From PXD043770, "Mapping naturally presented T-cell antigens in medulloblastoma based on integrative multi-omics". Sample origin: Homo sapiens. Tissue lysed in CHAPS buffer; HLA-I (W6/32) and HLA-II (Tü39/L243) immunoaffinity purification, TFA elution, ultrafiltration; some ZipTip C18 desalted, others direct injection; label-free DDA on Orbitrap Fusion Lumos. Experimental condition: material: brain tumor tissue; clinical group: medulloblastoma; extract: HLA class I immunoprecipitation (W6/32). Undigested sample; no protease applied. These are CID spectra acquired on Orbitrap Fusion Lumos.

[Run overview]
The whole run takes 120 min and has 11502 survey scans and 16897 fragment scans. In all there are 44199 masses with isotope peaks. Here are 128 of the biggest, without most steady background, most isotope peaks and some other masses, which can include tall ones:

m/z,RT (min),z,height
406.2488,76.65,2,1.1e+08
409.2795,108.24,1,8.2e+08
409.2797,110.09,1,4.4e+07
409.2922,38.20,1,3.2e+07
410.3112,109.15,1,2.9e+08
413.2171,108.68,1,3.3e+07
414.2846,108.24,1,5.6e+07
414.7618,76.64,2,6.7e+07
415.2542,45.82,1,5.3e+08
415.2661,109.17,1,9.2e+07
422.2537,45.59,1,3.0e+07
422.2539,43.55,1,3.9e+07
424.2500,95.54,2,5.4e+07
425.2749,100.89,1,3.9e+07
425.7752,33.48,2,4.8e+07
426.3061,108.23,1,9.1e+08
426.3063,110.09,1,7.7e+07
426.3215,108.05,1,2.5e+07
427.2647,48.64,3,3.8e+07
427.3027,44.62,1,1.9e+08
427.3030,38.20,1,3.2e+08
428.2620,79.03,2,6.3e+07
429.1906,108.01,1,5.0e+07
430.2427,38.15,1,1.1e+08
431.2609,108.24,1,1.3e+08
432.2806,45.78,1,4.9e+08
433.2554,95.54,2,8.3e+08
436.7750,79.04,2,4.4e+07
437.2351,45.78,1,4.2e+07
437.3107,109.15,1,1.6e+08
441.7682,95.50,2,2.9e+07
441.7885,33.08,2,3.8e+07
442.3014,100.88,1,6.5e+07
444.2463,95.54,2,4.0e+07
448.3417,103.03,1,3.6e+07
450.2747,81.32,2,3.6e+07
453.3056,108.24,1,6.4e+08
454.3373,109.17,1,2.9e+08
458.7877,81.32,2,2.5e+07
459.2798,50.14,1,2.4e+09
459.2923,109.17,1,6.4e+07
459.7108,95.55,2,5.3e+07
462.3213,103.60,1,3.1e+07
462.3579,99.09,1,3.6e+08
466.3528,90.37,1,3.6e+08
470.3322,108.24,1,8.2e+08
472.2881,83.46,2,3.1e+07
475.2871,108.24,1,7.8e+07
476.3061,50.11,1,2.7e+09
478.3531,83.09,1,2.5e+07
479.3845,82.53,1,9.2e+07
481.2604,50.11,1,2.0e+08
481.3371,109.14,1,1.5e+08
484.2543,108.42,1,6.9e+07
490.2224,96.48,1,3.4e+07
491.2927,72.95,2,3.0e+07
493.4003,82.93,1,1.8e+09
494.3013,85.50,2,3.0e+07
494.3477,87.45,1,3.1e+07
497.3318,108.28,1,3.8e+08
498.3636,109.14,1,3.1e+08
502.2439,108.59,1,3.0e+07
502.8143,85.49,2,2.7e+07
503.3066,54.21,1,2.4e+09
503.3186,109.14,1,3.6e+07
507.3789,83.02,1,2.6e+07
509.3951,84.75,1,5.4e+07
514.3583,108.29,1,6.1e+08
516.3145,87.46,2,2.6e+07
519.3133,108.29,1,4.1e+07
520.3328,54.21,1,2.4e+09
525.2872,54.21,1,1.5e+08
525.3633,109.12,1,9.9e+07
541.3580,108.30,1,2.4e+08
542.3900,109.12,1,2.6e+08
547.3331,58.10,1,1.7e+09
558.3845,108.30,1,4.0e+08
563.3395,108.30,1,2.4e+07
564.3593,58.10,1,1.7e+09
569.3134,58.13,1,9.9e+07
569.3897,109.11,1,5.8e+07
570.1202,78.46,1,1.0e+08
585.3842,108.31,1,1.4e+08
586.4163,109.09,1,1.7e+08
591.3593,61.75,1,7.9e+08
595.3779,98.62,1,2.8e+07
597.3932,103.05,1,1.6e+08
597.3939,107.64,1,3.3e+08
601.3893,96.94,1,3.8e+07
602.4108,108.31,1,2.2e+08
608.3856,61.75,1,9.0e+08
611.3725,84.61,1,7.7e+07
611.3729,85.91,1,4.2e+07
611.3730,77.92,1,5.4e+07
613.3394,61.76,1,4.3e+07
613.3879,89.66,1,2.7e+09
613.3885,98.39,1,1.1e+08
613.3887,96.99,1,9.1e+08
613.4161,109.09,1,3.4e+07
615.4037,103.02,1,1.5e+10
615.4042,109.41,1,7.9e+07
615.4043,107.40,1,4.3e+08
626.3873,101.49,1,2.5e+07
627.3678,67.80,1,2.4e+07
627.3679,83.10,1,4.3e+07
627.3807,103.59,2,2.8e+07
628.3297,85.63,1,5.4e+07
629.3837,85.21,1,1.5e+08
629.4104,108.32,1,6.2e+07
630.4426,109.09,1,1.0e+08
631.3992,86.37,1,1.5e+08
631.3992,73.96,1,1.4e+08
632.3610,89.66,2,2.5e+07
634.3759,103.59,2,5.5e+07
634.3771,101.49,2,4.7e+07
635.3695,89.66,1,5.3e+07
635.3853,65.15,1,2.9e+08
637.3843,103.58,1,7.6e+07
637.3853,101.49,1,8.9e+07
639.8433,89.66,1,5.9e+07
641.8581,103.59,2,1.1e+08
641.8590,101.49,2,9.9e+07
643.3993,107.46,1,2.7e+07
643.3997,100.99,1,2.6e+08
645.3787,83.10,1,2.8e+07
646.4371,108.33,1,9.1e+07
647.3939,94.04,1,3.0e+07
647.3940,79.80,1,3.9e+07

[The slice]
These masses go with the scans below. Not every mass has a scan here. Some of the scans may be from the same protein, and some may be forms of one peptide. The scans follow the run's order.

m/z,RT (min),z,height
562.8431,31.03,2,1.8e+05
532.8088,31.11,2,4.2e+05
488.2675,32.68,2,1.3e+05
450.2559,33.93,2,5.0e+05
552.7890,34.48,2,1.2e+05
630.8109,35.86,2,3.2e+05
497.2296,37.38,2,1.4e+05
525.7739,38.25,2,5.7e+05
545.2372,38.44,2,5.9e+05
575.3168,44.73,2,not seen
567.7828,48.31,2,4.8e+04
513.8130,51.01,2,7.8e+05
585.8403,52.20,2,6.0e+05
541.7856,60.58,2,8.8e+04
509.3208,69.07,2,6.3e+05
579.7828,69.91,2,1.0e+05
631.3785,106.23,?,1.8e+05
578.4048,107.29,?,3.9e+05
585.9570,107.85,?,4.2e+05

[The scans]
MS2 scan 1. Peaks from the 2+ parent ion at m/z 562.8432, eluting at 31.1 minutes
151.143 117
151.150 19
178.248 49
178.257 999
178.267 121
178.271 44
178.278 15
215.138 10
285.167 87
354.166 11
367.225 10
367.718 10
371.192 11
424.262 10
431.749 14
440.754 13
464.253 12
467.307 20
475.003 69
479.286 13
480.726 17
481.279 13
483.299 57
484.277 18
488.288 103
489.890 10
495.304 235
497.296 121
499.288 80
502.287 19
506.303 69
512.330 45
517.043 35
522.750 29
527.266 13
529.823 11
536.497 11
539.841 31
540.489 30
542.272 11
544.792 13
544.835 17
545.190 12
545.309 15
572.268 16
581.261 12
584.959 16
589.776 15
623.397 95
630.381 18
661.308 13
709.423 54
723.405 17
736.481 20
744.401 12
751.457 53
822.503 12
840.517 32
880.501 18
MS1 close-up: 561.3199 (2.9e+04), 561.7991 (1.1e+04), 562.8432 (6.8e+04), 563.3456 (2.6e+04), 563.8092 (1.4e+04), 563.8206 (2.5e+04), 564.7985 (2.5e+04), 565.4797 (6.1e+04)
Peptide call: RQPIKQELI
Match confidence: 99%
Protein: Zinc finger protein ZIC 1 (ZIC1, Q15915) (or a close relative)
Marked peaks:
m/z 285.167: b2
m/z 367.225: b6-H2O^2+
m/z 367.718: b6-NH3^2+
m/z 371.192: int QEL
m/z 431.749: b7-H2O^2+
m/z 440.754: b7^2+
m/z 467.307: a4
m/z 484.277: y4-H2O
m/z 488.288: b8-H2O^2+
m/z 495.304: b4
m/z 497.296: b8^2+
m/z 499.288: int IKQE
m/z 502.287: y4
m/z 623.397: b5
m/z 630.381: y5
m/z 709.423: int PIKQEL
m/z 751.457: b6
m/z 822.503: y7-H2O
m/z 840.517: y7
m/z 880.501: b7

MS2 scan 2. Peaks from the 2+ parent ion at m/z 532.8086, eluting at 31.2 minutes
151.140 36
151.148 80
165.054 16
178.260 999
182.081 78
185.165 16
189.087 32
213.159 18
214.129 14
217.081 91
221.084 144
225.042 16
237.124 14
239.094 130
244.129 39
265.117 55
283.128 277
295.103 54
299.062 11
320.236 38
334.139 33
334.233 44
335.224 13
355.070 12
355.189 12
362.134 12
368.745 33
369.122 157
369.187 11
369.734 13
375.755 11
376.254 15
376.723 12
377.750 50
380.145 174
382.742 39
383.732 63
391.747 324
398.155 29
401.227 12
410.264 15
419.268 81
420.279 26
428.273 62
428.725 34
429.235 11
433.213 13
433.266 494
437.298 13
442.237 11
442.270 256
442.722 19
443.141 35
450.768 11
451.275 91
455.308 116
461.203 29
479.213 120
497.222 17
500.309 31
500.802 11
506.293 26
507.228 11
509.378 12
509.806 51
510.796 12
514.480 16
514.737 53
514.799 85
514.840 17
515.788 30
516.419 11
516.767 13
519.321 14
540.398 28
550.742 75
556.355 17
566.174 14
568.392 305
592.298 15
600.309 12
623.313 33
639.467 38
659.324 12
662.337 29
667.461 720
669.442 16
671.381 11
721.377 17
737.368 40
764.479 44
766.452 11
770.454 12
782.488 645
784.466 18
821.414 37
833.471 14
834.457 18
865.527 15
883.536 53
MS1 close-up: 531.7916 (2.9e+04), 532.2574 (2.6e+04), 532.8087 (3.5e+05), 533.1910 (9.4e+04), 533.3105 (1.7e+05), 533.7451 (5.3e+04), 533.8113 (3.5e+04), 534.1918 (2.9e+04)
Peptide call: GRKIIVDTY
Match confidence: 99%
Protein: S-adenosylmethionine synthase isoform type-1 (MAT1A, Q00266) (or a close relative)
Marked peaks:
m/z 182.081: y1
m/z 185.165: int IV-CO
m/z 189.087: int DT-CO
m/z 213.159: int IV
m/z 214.129: b2
m/z 217.081: int DT
m/z 265.117: y2-H2O
m/z 283.128: y2
m/z 334.233: b6^2+
m/z 380.145: y3-H2O
m/z 382.742: b7-H2O^2+
m/z 391.747: b7^2+
m/z 398.155: y3
m/z 429.235: int IVDT
m/z 433.266: b8-H2O^2+
m/z 437.298: b4-H2O
m/z 442.270: b8^2+
m/z 455.308: b4
m/z 479.213: y4-H2O
m/z 497.222: y4
m/z 540.398: a5
m/z 568.392: b5
m/z 592.298: y5-H2O
m/z 639.467: a6
m/z 667.461: b6
m/z 764.479: b7-H2O
m/z 782.488: b7
m/z 833.471: y7-H2O
m/z 834.457: y7-NH3
m/z 865.527: b8-H2O
m/z 883.536: b8

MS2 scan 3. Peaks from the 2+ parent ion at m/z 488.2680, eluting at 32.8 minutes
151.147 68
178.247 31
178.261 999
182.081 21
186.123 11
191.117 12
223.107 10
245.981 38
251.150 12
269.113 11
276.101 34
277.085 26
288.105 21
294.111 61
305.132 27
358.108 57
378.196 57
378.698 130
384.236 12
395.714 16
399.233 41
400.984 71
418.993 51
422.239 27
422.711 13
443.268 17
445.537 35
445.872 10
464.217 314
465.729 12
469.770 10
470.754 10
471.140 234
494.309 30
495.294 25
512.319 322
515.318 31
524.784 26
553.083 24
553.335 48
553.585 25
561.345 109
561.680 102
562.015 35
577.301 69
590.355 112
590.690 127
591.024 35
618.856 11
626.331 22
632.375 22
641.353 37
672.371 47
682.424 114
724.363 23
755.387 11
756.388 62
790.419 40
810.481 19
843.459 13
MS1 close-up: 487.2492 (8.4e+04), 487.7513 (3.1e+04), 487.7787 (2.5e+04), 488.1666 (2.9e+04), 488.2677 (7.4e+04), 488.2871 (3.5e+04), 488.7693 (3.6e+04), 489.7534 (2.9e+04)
Peptide call: GKNVIGLQM[Oxidation]
Match confidence: 99%
Protein: Transgelin-2 (TAGLN2, P37802)
Marked peaks:
m/z 186.123: b2
m/z 191.117: b4-H2O^2+
m/z 276.101: y2-H2O
m/z 277.085: y2-NH3
m/z 294.111: y2
m/z 399.233: b4
m/z 464.217: y4
m/z 494.309: b5-H2O
m/z 495.294: b5-NH3
m/z 512.319: b5
m/z 577.301: y5
m/z 682.424: b7
m/z 790.419: y7
m/z 810.481: b8

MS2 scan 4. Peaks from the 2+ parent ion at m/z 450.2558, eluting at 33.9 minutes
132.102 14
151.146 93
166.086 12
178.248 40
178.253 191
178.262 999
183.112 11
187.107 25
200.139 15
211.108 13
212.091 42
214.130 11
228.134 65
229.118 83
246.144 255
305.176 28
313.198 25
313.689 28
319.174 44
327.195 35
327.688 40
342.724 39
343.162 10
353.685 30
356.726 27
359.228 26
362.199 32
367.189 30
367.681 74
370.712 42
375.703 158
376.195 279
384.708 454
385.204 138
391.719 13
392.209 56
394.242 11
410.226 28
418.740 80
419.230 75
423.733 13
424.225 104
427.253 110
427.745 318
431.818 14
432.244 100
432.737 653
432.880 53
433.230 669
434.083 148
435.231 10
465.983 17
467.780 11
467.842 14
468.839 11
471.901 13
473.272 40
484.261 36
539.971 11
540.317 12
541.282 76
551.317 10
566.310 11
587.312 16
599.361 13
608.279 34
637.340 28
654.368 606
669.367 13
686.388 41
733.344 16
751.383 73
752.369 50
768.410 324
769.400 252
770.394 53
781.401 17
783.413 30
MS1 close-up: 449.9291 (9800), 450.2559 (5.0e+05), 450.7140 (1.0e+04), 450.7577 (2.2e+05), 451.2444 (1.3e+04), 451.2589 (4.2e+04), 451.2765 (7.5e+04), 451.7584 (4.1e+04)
Peptide call: GRVNGGLNL
Match confidence: 99%
Protein: Protein phosphatase 1G (PPM1G, O15355)
Marked peaks:
m/z 132.102: y1
m/z 214.130: b2
m/z 228.134: y2-H2O
m/z 229.118: y2-NH3
m/z 246.144: y2
m/z 313.198: b3
m/z 319.174: b7-NH3^2+
m/z 327.688: b7^2+
m/z 359.228: y3
m/z 375.703: b8-H2O^2+
m/z 376.195: b8-NH3^2+
m/z 384.708: b8^2+
m/z 473.272: y5
m/z 484.261: b5
m/z 541.282: b6
m/z 587.312: y6
m/z 637.340: b7-NH3
m/z 654.368: b7
m/z 686.388: y7
m/z 751.383: b8-NH3
m/z 768.410: b8

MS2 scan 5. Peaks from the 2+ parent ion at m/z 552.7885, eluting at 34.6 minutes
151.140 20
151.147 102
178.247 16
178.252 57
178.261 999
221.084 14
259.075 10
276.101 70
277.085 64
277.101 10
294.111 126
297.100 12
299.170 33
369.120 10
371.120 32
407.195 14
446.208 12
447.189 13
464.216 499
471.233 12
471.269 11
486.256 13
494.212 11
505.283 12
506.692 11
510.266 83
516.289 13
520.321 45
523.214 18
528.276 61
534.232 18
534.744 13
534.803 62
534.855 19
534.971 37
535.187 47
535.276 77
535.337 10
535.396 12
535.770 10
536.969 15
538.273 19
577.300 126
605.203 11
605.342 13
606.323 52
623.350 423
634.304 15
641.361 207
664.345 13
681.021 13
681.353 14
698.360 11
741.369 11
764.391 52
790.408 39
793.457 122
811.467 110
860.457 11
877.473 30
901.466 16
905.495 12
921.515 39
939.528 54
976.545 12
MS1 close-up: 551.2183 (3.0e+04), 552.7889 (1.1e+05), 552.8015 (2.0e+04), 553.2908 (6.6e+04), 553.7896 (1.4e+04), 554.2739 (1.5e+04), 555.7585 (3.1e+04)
Compared with scan 3, this peptide measures about 129.04 Da heavier. Shared peaks include that scan's y2, y4, y5 and y7. Moved by the same mass: that scan's b4 to 528.276 (b5 here), b5 to 641.361 (b6 here), b7 to 811.467 (b8 here), b8 to 939.528 (b9 here).
Peptide call: EGKNVIGLQM[Oxidation]
Match confidence: 99%
Protein: Transgelin-2 (TAGLN2, P37802)
Marked peaks:
m/z 276.101: y2-H2O
m/z 277.085: y2-NH3
m/z 294.111: y2
m/z 299.170: int GLQ
m/z 407.195: y3
m/z 446.208: y4-H2O
m/z 447.189: y4-NH3
m/z 464.216: y4
m/z 510.266: b5-H2O
m/z 528.276: b5
m/z 577.300: y5
m/z 623.350: b6-H2O
m/z 641.361: b6
m/z 681.353: b7-NH3
m/z 790.408: y7
m/z 793.457: b8-H2O
m/z 811.467: b8
m/z 921.515: b9-H2O
m/z 939.528: b9

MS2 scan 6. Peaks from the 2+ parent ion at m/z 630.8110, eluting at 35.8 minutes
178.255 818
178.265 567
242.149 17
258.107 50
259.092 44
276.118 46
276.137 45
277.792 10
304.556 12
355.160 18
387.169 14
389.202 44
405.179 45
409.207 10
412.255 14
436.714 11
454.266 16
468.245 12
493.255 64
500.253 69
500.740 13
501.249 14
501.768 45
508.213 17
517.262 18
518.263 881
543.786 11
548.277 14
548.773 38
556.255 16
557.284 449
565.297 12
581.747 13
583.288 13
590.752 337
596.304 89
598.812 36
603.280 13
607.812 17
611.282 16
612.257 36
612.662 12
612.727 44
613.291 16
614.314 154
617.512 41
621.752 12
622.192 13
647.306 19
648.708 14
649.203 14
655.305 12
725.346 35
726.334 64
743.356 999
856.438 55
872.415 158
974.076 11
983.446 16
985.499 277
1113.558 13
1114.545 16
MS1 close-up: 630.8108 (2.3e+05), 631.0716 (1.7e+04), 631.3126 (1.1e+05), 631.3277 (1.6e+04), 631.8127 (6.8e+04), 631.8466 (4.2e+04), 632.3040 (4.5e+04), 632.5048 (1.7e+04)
Peptide call: M[Oxidation]KELPEQLQE
Match confidence: 98%
Protein: Scaffold attachment factor B1 (SAFB, Q15424)
Marked peaks:
m/z 242.149: int QL
m/z 258.107: y2-H2O
m/z 259.092: y2-NH3
m/z 276.118: y2
m/z 276.137: b2
m/z 355.160: int PEQ
m/z 387.169: b3-H2O
m/z 389.202: y3
m/z 405.179: b3
m/z 436.714: b7^2+
m/z 454.266: b4-CH4SO
m/z 468.245: int LPEQ
m/z 493.255: b8^2+
m/z 500.253: b4-H2O
m/z 517.262: y4
m/z 518.263: b4
m/z 548.277: b9-H2O^2+
m/z 548.773: b9-NH3^2+
m/z 557.284: b9^2+
m/z 596.304: int PEQLQ
m/z 598.812: p-CH4SO^2+
m/z 725.346: y6-H2O
m/z 726.334: y6-NH3
m/z 743.356: y6
m/z 856.438: y7
m/z 872.415: b7
m/z 985.499: b8
m/z 1113.558: b9

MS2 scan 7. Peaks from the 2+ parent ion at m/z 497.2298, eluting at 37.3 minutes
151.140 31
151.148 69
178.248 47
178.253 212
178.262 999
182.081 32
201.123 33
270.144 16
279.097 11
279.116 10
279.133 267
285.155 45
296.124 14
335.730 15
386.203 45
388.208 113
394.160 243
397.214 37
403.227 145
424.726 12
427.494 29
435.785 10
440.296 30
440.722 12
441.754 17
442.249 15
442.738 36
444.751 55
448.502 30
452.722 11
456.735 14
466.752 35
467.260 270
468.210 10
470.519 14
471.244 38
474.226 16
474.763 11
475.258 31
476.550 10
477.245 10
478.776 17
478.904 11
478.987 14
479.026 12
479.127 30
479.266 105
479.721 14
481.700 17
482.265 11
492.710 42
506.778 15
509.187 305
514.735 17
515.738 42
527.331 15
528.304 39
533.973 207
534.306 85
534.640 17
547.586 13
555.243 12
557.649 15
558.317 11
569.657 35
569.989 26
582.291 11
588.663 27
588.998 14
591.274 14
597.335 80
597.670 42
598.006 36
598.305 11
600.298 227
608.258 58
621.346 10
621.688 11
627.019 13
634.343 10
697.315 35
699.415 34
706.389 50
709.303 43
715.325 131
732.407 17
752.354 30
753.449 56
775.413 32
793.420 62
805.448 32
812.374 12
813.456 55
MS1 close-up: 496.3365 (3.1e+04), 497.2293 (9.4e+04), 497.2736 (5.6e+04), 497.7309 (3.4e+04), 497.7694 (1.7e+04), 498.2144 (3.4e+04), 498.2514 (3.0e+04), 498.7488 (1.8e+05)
Peptide call: VGQTVDDPY
Match confidence: 99%
Protein: Cofilin-1 (CFL1, P23528)
Marked peaks:
m/z 182.081: y1
m/z 279.133: y2
m/z 285.155: b3
m/z 386.203: b4
m/z 394.160: y3
m/z 467.260: b5-H2O
m/z 509.187: y4
m/z 582.291: b6-H2O
m/z 600.298: b6
m/z 608.258: y5
m/z 697.315: b7-H2O
m/z 709.303: y6
m/z 715.325: b7
m/z 812.374: b8

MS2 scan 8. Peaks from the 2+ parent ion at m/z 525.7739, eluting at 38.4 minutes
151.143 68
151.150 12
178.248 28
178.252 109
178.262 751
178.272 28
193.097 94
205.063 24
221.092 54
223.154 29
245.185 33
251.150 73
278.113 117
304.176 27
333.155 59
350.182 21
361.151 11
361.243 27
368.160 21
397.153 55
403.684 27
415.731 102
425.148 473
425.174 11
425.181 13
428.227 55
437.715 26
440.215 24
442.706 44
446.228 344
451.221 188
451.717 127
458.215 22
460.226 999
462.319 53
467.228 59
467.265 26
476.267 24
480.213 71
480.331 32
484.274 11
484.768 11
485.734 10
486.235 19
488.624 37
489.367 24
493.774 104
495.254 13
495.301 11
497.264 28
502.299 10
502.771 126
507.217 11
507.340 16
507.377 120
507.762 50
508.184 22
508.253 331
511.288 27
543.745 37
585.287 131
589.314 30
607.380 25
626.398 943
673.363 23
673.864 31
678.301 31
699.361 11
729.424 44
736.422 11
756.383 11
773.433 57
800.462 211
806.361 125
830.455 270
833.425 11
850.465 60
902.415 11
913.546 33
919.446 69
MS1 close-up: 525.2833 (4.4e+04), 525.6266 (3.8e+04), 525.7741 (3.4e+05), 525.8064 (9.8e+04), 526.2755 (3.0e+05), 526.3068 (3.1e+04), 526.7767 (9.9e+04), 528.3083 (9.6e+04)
Peptide call: GYGM[Oxidation]PRQIL
Match confidence: 99%
Protein: Transgelin-2 (TAGLN2, P37802)
Marked peaks:
m/z 193.097: a2
m/z 205.063: int GM[Oxidation]
m/z 221.092: b2
m/z 245.185: y2
m/z 278.113: b3
m/z 361.151: b4-CH4SO
m/z 397.153: a4
m/z 403.684: b7^2+
m/z 415.731: y7^2+
m/z 425.148: b4
m/z 451.221: b8-H2O^2+
m/z 451.717: b8-NH3^2+
m/z 458.215: int GM[Oxidation]PR
m/z 460.226: b8^2+
m/z 493.774: p-CH4SO^2+
m/z 495.301: int PRQI
m/z 497.264: y8^2+
m/z 626.398: y5
m/z 678.301: b6
m/z 773.433: y6
m/z 806.361: b7
m/z 830.455: y7
m/z 902.415: b8-NH3
m/z 919.446: b8
Looks chimeric with: HLANIVERV/2 at m/z 525.81, with b2 251.150, y4 502.299, y6 729.424, y7 800.462, y8 913.546

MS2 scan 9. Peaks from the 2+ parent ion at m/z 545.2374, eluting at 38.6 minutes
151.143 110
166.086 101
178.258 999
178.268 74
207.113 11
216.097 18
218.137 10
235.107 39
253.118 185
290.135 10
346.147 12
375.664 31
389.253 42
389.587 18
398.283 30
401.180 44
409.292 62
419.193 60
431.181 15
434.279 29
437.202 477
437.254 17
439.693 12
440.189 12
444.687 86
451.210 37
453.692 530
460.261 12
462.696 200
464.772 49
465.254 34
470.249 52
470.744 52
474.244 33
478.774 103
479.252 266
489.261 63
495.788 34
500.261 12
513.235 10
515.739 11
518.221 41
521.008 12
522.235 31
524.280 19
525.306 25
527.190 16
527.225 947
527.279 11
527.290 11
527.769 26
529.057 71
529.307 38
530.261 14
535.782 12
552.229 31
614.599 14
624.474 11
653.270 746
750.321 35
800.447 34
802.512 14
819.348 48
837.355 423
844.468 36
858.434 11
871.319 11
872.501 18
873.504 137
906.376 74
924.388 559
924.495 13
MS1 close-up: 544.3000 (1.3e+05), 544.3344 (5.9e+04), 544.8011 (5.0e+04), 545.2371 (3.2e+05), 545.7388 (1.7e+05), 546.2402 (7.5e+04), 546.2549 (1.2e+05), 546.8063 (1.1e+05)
Peptide call: RM[Oxidation]FSDPSSF
Match confidence: 99%
Protein: Zinc finger protein 668 (ZNF668, Q96K58)
Marked peaks:
m/z 166.086: y1
m/z 235.107: y2-H2O
m/z 253.118: y2
m/z 375.664: b6^2+
m/z 419.193: y4-H2O
m/z 437.202: y4
m/z 451.210: b3
m/z 453.692: b8-H2O^2+
m/z 462.696: b8^2+
m/z 474.244: b4-CH4SO
m/z 513.235: p-CH4SO^2+
m/z 552.229: y5
m/z 653.270: b5
m/z 750.321: b6
m/z 819.348: b7-H2O
m/z 837.355: b7
m/z 906.376: b8-H2O
m/z 924.388: b8

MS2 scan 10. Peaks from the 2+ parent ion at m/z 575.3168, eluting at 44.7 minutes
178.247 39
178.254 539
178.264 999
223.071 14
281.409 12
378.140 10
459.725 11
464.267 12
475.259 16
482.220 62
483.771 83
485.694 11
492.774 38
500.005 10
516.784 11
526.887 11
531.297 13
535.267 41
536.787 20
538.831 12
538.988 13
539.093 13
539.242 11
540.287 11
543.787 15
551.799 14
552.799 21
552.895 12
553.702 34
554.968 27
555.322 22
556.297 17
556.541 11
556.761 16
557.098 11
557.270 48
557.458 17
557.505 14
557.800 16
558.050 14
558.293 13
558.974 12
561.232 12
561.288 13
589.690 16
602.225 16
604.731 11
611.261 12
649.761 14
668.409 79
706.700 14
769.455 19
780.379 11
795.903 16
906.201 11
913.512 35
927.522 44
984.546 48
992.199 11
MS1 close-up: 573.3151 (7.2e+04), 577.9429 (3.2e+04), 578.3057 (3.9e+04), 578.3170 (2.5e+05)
Peptide call: KQLNAITGSAF
Match confidence: 90%
Protein: Netrin receptor DCC (DCC, P43146)
Marked peaks:
m/z 482.220: y5
m/z 483.771: b10-H2O^2+
m/z 492.774: b10^2+
m/z 555.322: b5
m/z 668.409: b6
m/z 769.455: b7
m/z 780.379: y8
m/z 913.512: b9
m/z 984.546: b10

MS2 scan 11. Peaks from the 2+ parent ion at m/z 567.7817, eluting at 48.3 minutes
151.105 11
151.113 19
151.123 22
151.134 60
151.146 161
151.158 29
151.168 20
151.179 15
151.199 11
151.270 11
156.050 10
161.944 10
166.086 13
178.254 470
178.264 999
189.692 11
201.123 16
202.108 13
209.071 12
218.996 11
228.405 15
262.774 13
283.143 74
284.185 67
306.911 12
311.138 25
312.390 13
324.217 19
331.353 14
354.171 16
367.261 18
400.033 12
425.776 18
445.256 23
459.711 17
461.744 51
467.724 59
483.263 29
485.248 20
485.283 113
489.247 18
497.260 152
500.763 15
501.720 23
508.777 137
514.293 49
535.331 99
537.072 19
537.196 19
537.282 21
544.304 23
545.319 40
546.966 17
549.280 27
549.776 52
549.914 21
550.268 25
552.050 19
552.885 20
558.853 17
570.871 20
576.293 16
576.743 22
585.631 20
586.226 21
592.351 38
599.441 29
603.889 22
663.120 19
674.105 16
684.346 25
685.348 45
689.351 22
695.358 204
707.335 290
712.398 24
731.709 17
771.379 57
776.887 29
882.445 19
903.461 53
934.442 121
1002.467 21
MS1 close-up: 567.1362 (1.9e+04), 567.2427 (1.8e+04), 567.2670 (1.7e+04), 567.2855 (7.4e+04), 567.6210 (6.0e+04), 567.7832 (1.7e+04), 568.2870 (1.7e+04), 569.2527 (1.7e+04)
Peptide call: VTYSFRQSF
Match confidence: 90%
Protein: IQ motif and SEC7 domain-containing protein 2 (IQSEC2, Q5JU85) (or a close relative)
Marked peaks:
m/z 166.086: y1
m/z 201.123: b2
m/z 467.724: y7^2+
m/z 485.248: b8^2+
m/z 537.282: y4
m/z 684.346: y5
m/z 771.379: y6
m/z 882.445: b7
m/z 934.442: y7

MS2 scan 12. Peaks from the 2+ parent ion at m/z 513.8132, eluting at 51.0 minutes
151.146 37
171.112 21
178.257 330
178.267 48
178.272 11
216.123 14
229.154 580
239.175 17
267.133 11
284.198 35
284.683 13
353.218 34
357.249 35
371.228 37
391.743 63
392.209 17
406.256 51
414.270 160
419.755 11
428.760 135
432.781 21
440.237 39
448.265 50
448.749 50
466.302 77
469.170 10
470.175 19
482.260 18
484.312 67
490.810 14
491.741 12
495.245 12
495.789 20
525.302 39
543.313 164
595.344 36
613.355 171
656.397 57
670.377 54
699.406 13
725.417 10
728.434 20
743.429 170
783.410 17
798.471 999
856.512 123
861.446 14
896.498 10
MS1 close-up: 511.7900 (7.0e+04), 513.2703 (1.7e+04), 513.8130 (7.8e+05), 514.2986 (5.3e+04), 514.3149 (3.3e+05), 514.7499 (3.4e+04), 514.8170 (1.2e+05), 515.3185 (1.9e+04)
Peptide call: AVISLEGKPL
Match confidence: 99%
Protein: Cofilin-1 (CFL1, P23528)
Marked peaks:
m/z 171.112: b2
m/z 229.154: y2
m/z 284.198: b3
m/z 353.218: b4-H2O
m/z 357.249: y3
m/z 371.228: b4
m/z 414.270: y4
m/z 419.755: y8-H2O^2+
m/z 428.760: y8^2+
m/z 448.265: b9^2+
m/z 466.302: b5-H2O
m/z 484.312: b5
m/z 525.302: y5-H2O
m/z 543.313: y5
m/z 595.344: b6-H2O
m/z 613.355: b6
m/z 656.397: y6
m/z 670.377: b7
m/z 725.417: y7-H2O
m/z 743.429: y7
m/z 798.471: b8
m/z 856.512: y8

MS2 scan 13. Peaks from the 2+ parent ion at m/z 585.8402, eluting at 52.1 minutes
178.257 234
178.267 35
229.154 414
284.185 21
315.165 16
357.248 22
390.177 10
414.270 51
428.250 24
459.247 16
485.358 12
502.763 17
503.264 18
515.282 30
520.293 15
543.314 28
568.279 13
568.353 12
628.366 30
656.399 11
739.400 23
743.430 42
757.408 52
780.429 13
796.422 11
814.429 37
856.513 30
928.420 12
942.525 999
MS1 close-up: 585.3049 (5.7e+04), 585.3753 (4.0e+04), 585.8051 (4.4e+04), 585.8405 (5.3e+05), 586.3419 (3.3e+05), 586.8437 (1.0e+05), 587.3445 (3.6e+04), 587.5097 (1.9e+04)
Relative to scan 12, the neutral mass is about 144.05 Da heavier. Shared peaks include that scan's y2, y3, y4, y5, y6, y7 and y8. Shifted by that mass: scan 12's b2 to 315.165 (b4 here), b3 to 428.250 (b5 here), b4 to 515.282 (b6 here), b5 to 628.366 (b7 here), b6 to 757.408 (b8 here).
Peptide call: GSAVISLEGKPL
Match confidence: 99%
Protein: Cofilin-1 (CFL1, P23528)
Marked peaks:
m/z 229.154: y2
m/z 315.165: b4
m/z 357.248: y3
m/z 414.270: y4
m/z 428.250: b5
m/z 515.282: b6
m/z 520.293: b11^2+
m/z 543.314: y5
m/z 628.366: b7
m/z 656.399: y6
m/z 739.400: b8-H2O
m/z 743.430: y7
m/z 757.408: b8
m/z 796.422: b9-H2O
m/z 814.429: b9
m/z 856.513: y8
m/z 942.525: b10

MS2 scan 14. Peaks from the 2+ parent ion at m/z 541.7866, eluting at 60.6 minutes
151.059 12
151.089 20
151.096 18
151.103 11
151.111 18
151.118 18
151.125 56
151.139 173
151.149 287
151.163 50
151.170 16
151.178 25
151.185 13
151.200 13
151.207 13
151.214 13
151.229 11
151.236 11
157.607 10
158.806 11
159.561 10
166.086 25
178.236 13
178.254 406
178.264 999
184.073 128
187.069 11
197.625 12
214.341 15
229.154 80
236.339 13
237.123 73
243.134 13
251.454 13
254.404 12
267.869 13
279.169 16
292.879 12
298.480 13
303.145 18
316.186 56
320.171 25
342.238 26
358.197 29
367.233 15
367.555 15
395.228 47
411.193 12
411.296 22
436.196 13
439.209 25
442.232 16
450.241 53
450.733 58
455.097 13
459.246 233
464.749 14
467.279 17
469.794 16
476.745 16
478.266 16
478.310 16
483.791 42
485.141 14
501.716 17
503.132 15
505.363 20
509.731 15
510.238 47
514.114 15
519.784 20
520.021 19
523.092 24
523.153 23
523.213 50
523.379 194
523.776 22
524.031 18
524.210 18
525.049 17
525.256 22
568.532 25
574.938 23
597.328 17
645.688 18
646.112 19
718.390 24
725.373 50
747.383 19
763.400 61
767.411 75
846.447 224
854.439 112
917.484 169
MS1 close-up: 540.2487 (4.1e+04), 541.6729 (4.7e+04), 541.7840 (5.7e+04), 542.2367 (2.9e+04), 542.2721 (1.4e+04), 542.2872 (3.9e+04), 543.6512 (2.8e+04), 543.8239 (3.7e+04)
Peptide call: YRIGDLQAF
Match confidence: 95%
Protein: Amino acid transporter heavy chain SLC3A2 (SLC3A2, P08195)
Marked peaks:
m/z 166.086: y1
m/z 237.123: y2
m/z 303.145: b2-NH3
m/z 320.171: b2
m/z 450.241: b8-H2O^2+
m/z 450.733: b8-NH3^2+
m/z 459.246: b8^2+
m/z 478.266: y4
m/z 718.390: b6
m/z 763.400: y7
m/z 846.447: b7
m/z 917.484: b8

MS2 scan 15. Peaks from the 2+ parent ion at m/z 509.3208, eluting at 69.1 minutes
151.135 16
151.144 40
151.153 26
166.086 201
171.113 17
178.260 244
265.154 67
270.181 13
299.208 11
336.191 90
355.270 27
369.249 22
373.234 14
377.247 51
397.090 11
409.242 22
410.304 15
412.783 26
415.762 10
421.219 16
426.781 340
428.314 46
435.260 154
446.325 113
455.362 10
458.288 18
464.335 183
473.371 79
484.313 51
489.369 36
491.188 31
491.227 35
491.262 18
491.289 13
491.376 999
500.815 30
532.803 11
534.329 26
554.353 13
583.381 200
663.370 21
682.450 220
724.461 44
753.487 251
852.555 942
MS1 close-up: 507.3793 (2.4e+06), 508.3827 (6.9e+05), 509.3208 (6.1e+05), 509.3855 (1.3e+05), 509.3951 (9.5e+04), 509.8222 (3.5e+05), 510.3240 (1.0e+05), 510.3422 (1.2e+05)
Peptide call: KILEVVAVF
Match confidence: 99%
Protein: Diacylglycerol kinase delta (DGKD, Q16760)
Marked peaks:
m/z 166.086: y1
m/z 171.113: int VA
m/z 265.154: y2
m/z 270.181: int VVA
m/z 336.191: y3
m/z 355.270: b3
m/z 369.249: int VVAV
m/z 377.247: b7^2+
m/z 426.781: b8^2+
m/z 435.260: y4
m/z 484.313: b4
m/z 534.329: y5
m/z 583.381: b5
m/z 663.370: y6
m/z 682.450: b6
m/z 753.487: b7
m/z 852.555: b8

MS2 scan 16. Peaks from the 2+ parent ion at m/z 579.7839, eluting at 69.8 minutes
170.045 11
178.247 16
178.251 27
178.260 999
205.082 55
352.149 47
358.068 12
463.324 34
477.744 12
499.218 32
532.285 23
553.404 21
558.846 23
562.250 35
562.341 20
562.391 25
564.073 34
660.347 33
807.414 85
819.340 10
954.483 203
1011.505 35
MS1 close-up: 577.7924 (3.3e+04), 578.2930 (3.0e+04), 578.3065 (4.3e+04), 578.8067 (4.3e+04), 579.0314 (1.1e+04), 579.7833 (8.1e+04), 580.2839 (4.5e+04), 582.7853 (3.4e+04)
Peptide call: RLFDQFFGE
Match confidence: 99%
Protein: Alpha-crystallin A chain (CRYAA, P02489) (or a close relative)
Marked peaks:
m/z 205.082: y2
m/z 352.149: y3
m/z 477.744: b7^2+
m/z 499.218: y4
m/z 532.285: b4
m/z 660.347: b5
m/z 807.414: b6
m/z 954.483: b7
m/z 1011.505: b8

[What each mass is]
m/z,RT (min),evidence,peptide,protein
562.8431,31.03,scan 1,RQPIKQELI,ZIC1 (or a close relative)
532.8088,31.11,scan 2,GRKIIVDTY,MAT1A (or a close relative)
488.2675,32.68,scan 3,GKNVIGLQM[Oxidation],TAGLN2
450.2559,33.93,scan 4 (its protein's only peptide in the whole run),GRVNGGLNL,PPM1G (rests on one peptide)
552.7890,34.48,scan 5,EGKNVIGLQM[Oxidation],TAGLN2
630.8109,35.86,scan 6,M[Oxidation]KELPEQLQE,SAFB
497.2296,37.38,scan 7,VGQTVDDPY,CFL1
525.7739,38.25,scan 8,GYGM[Oxidation]PRQIL,TAGLN2
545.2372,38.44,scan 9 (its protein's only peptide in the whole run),RM[Oxidation]FSDPSSF,ZNF668 (rests on one peptide)
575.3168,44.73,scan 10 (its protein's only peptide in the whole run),KQLNAITGSAF,DCC (rests on one peptide)
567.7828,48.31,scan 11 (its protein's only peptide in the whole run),VTYSFRQSF,IQSEC2 (or a close relative) (rests on one peptide)
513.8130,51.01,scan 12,AVISLEGKPL,CFL1
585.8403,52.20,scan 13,GSAVISLEGKPL,CFL1
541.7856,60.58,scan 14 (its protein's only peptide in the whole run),YRIGDLQAF,SLC3A2 (rests on one peptide)
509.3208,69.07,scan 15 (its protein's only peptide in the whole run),KILEVVAVF,DGKD (rests on one peptide)
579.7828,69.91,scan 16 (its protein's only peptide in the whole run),RLFDQFFGE,CRYAA (or a close relative) (rests on one peptide)
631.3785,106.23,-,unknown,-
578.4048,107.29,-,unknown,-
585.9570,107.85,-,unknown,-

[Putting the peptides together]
- Scans 3, 5 and 8: 3 peptides of Transgelin-2 (TAGLN2, P37802). These scans cover residues 169-178 and 191-199 of its 199 residues.
- Scans 7, 12 and 13: 3 peptides of Cofilin-1 (CFL1, P23528). These scans cover residues 60-68 and 155-166 of its 166 residues.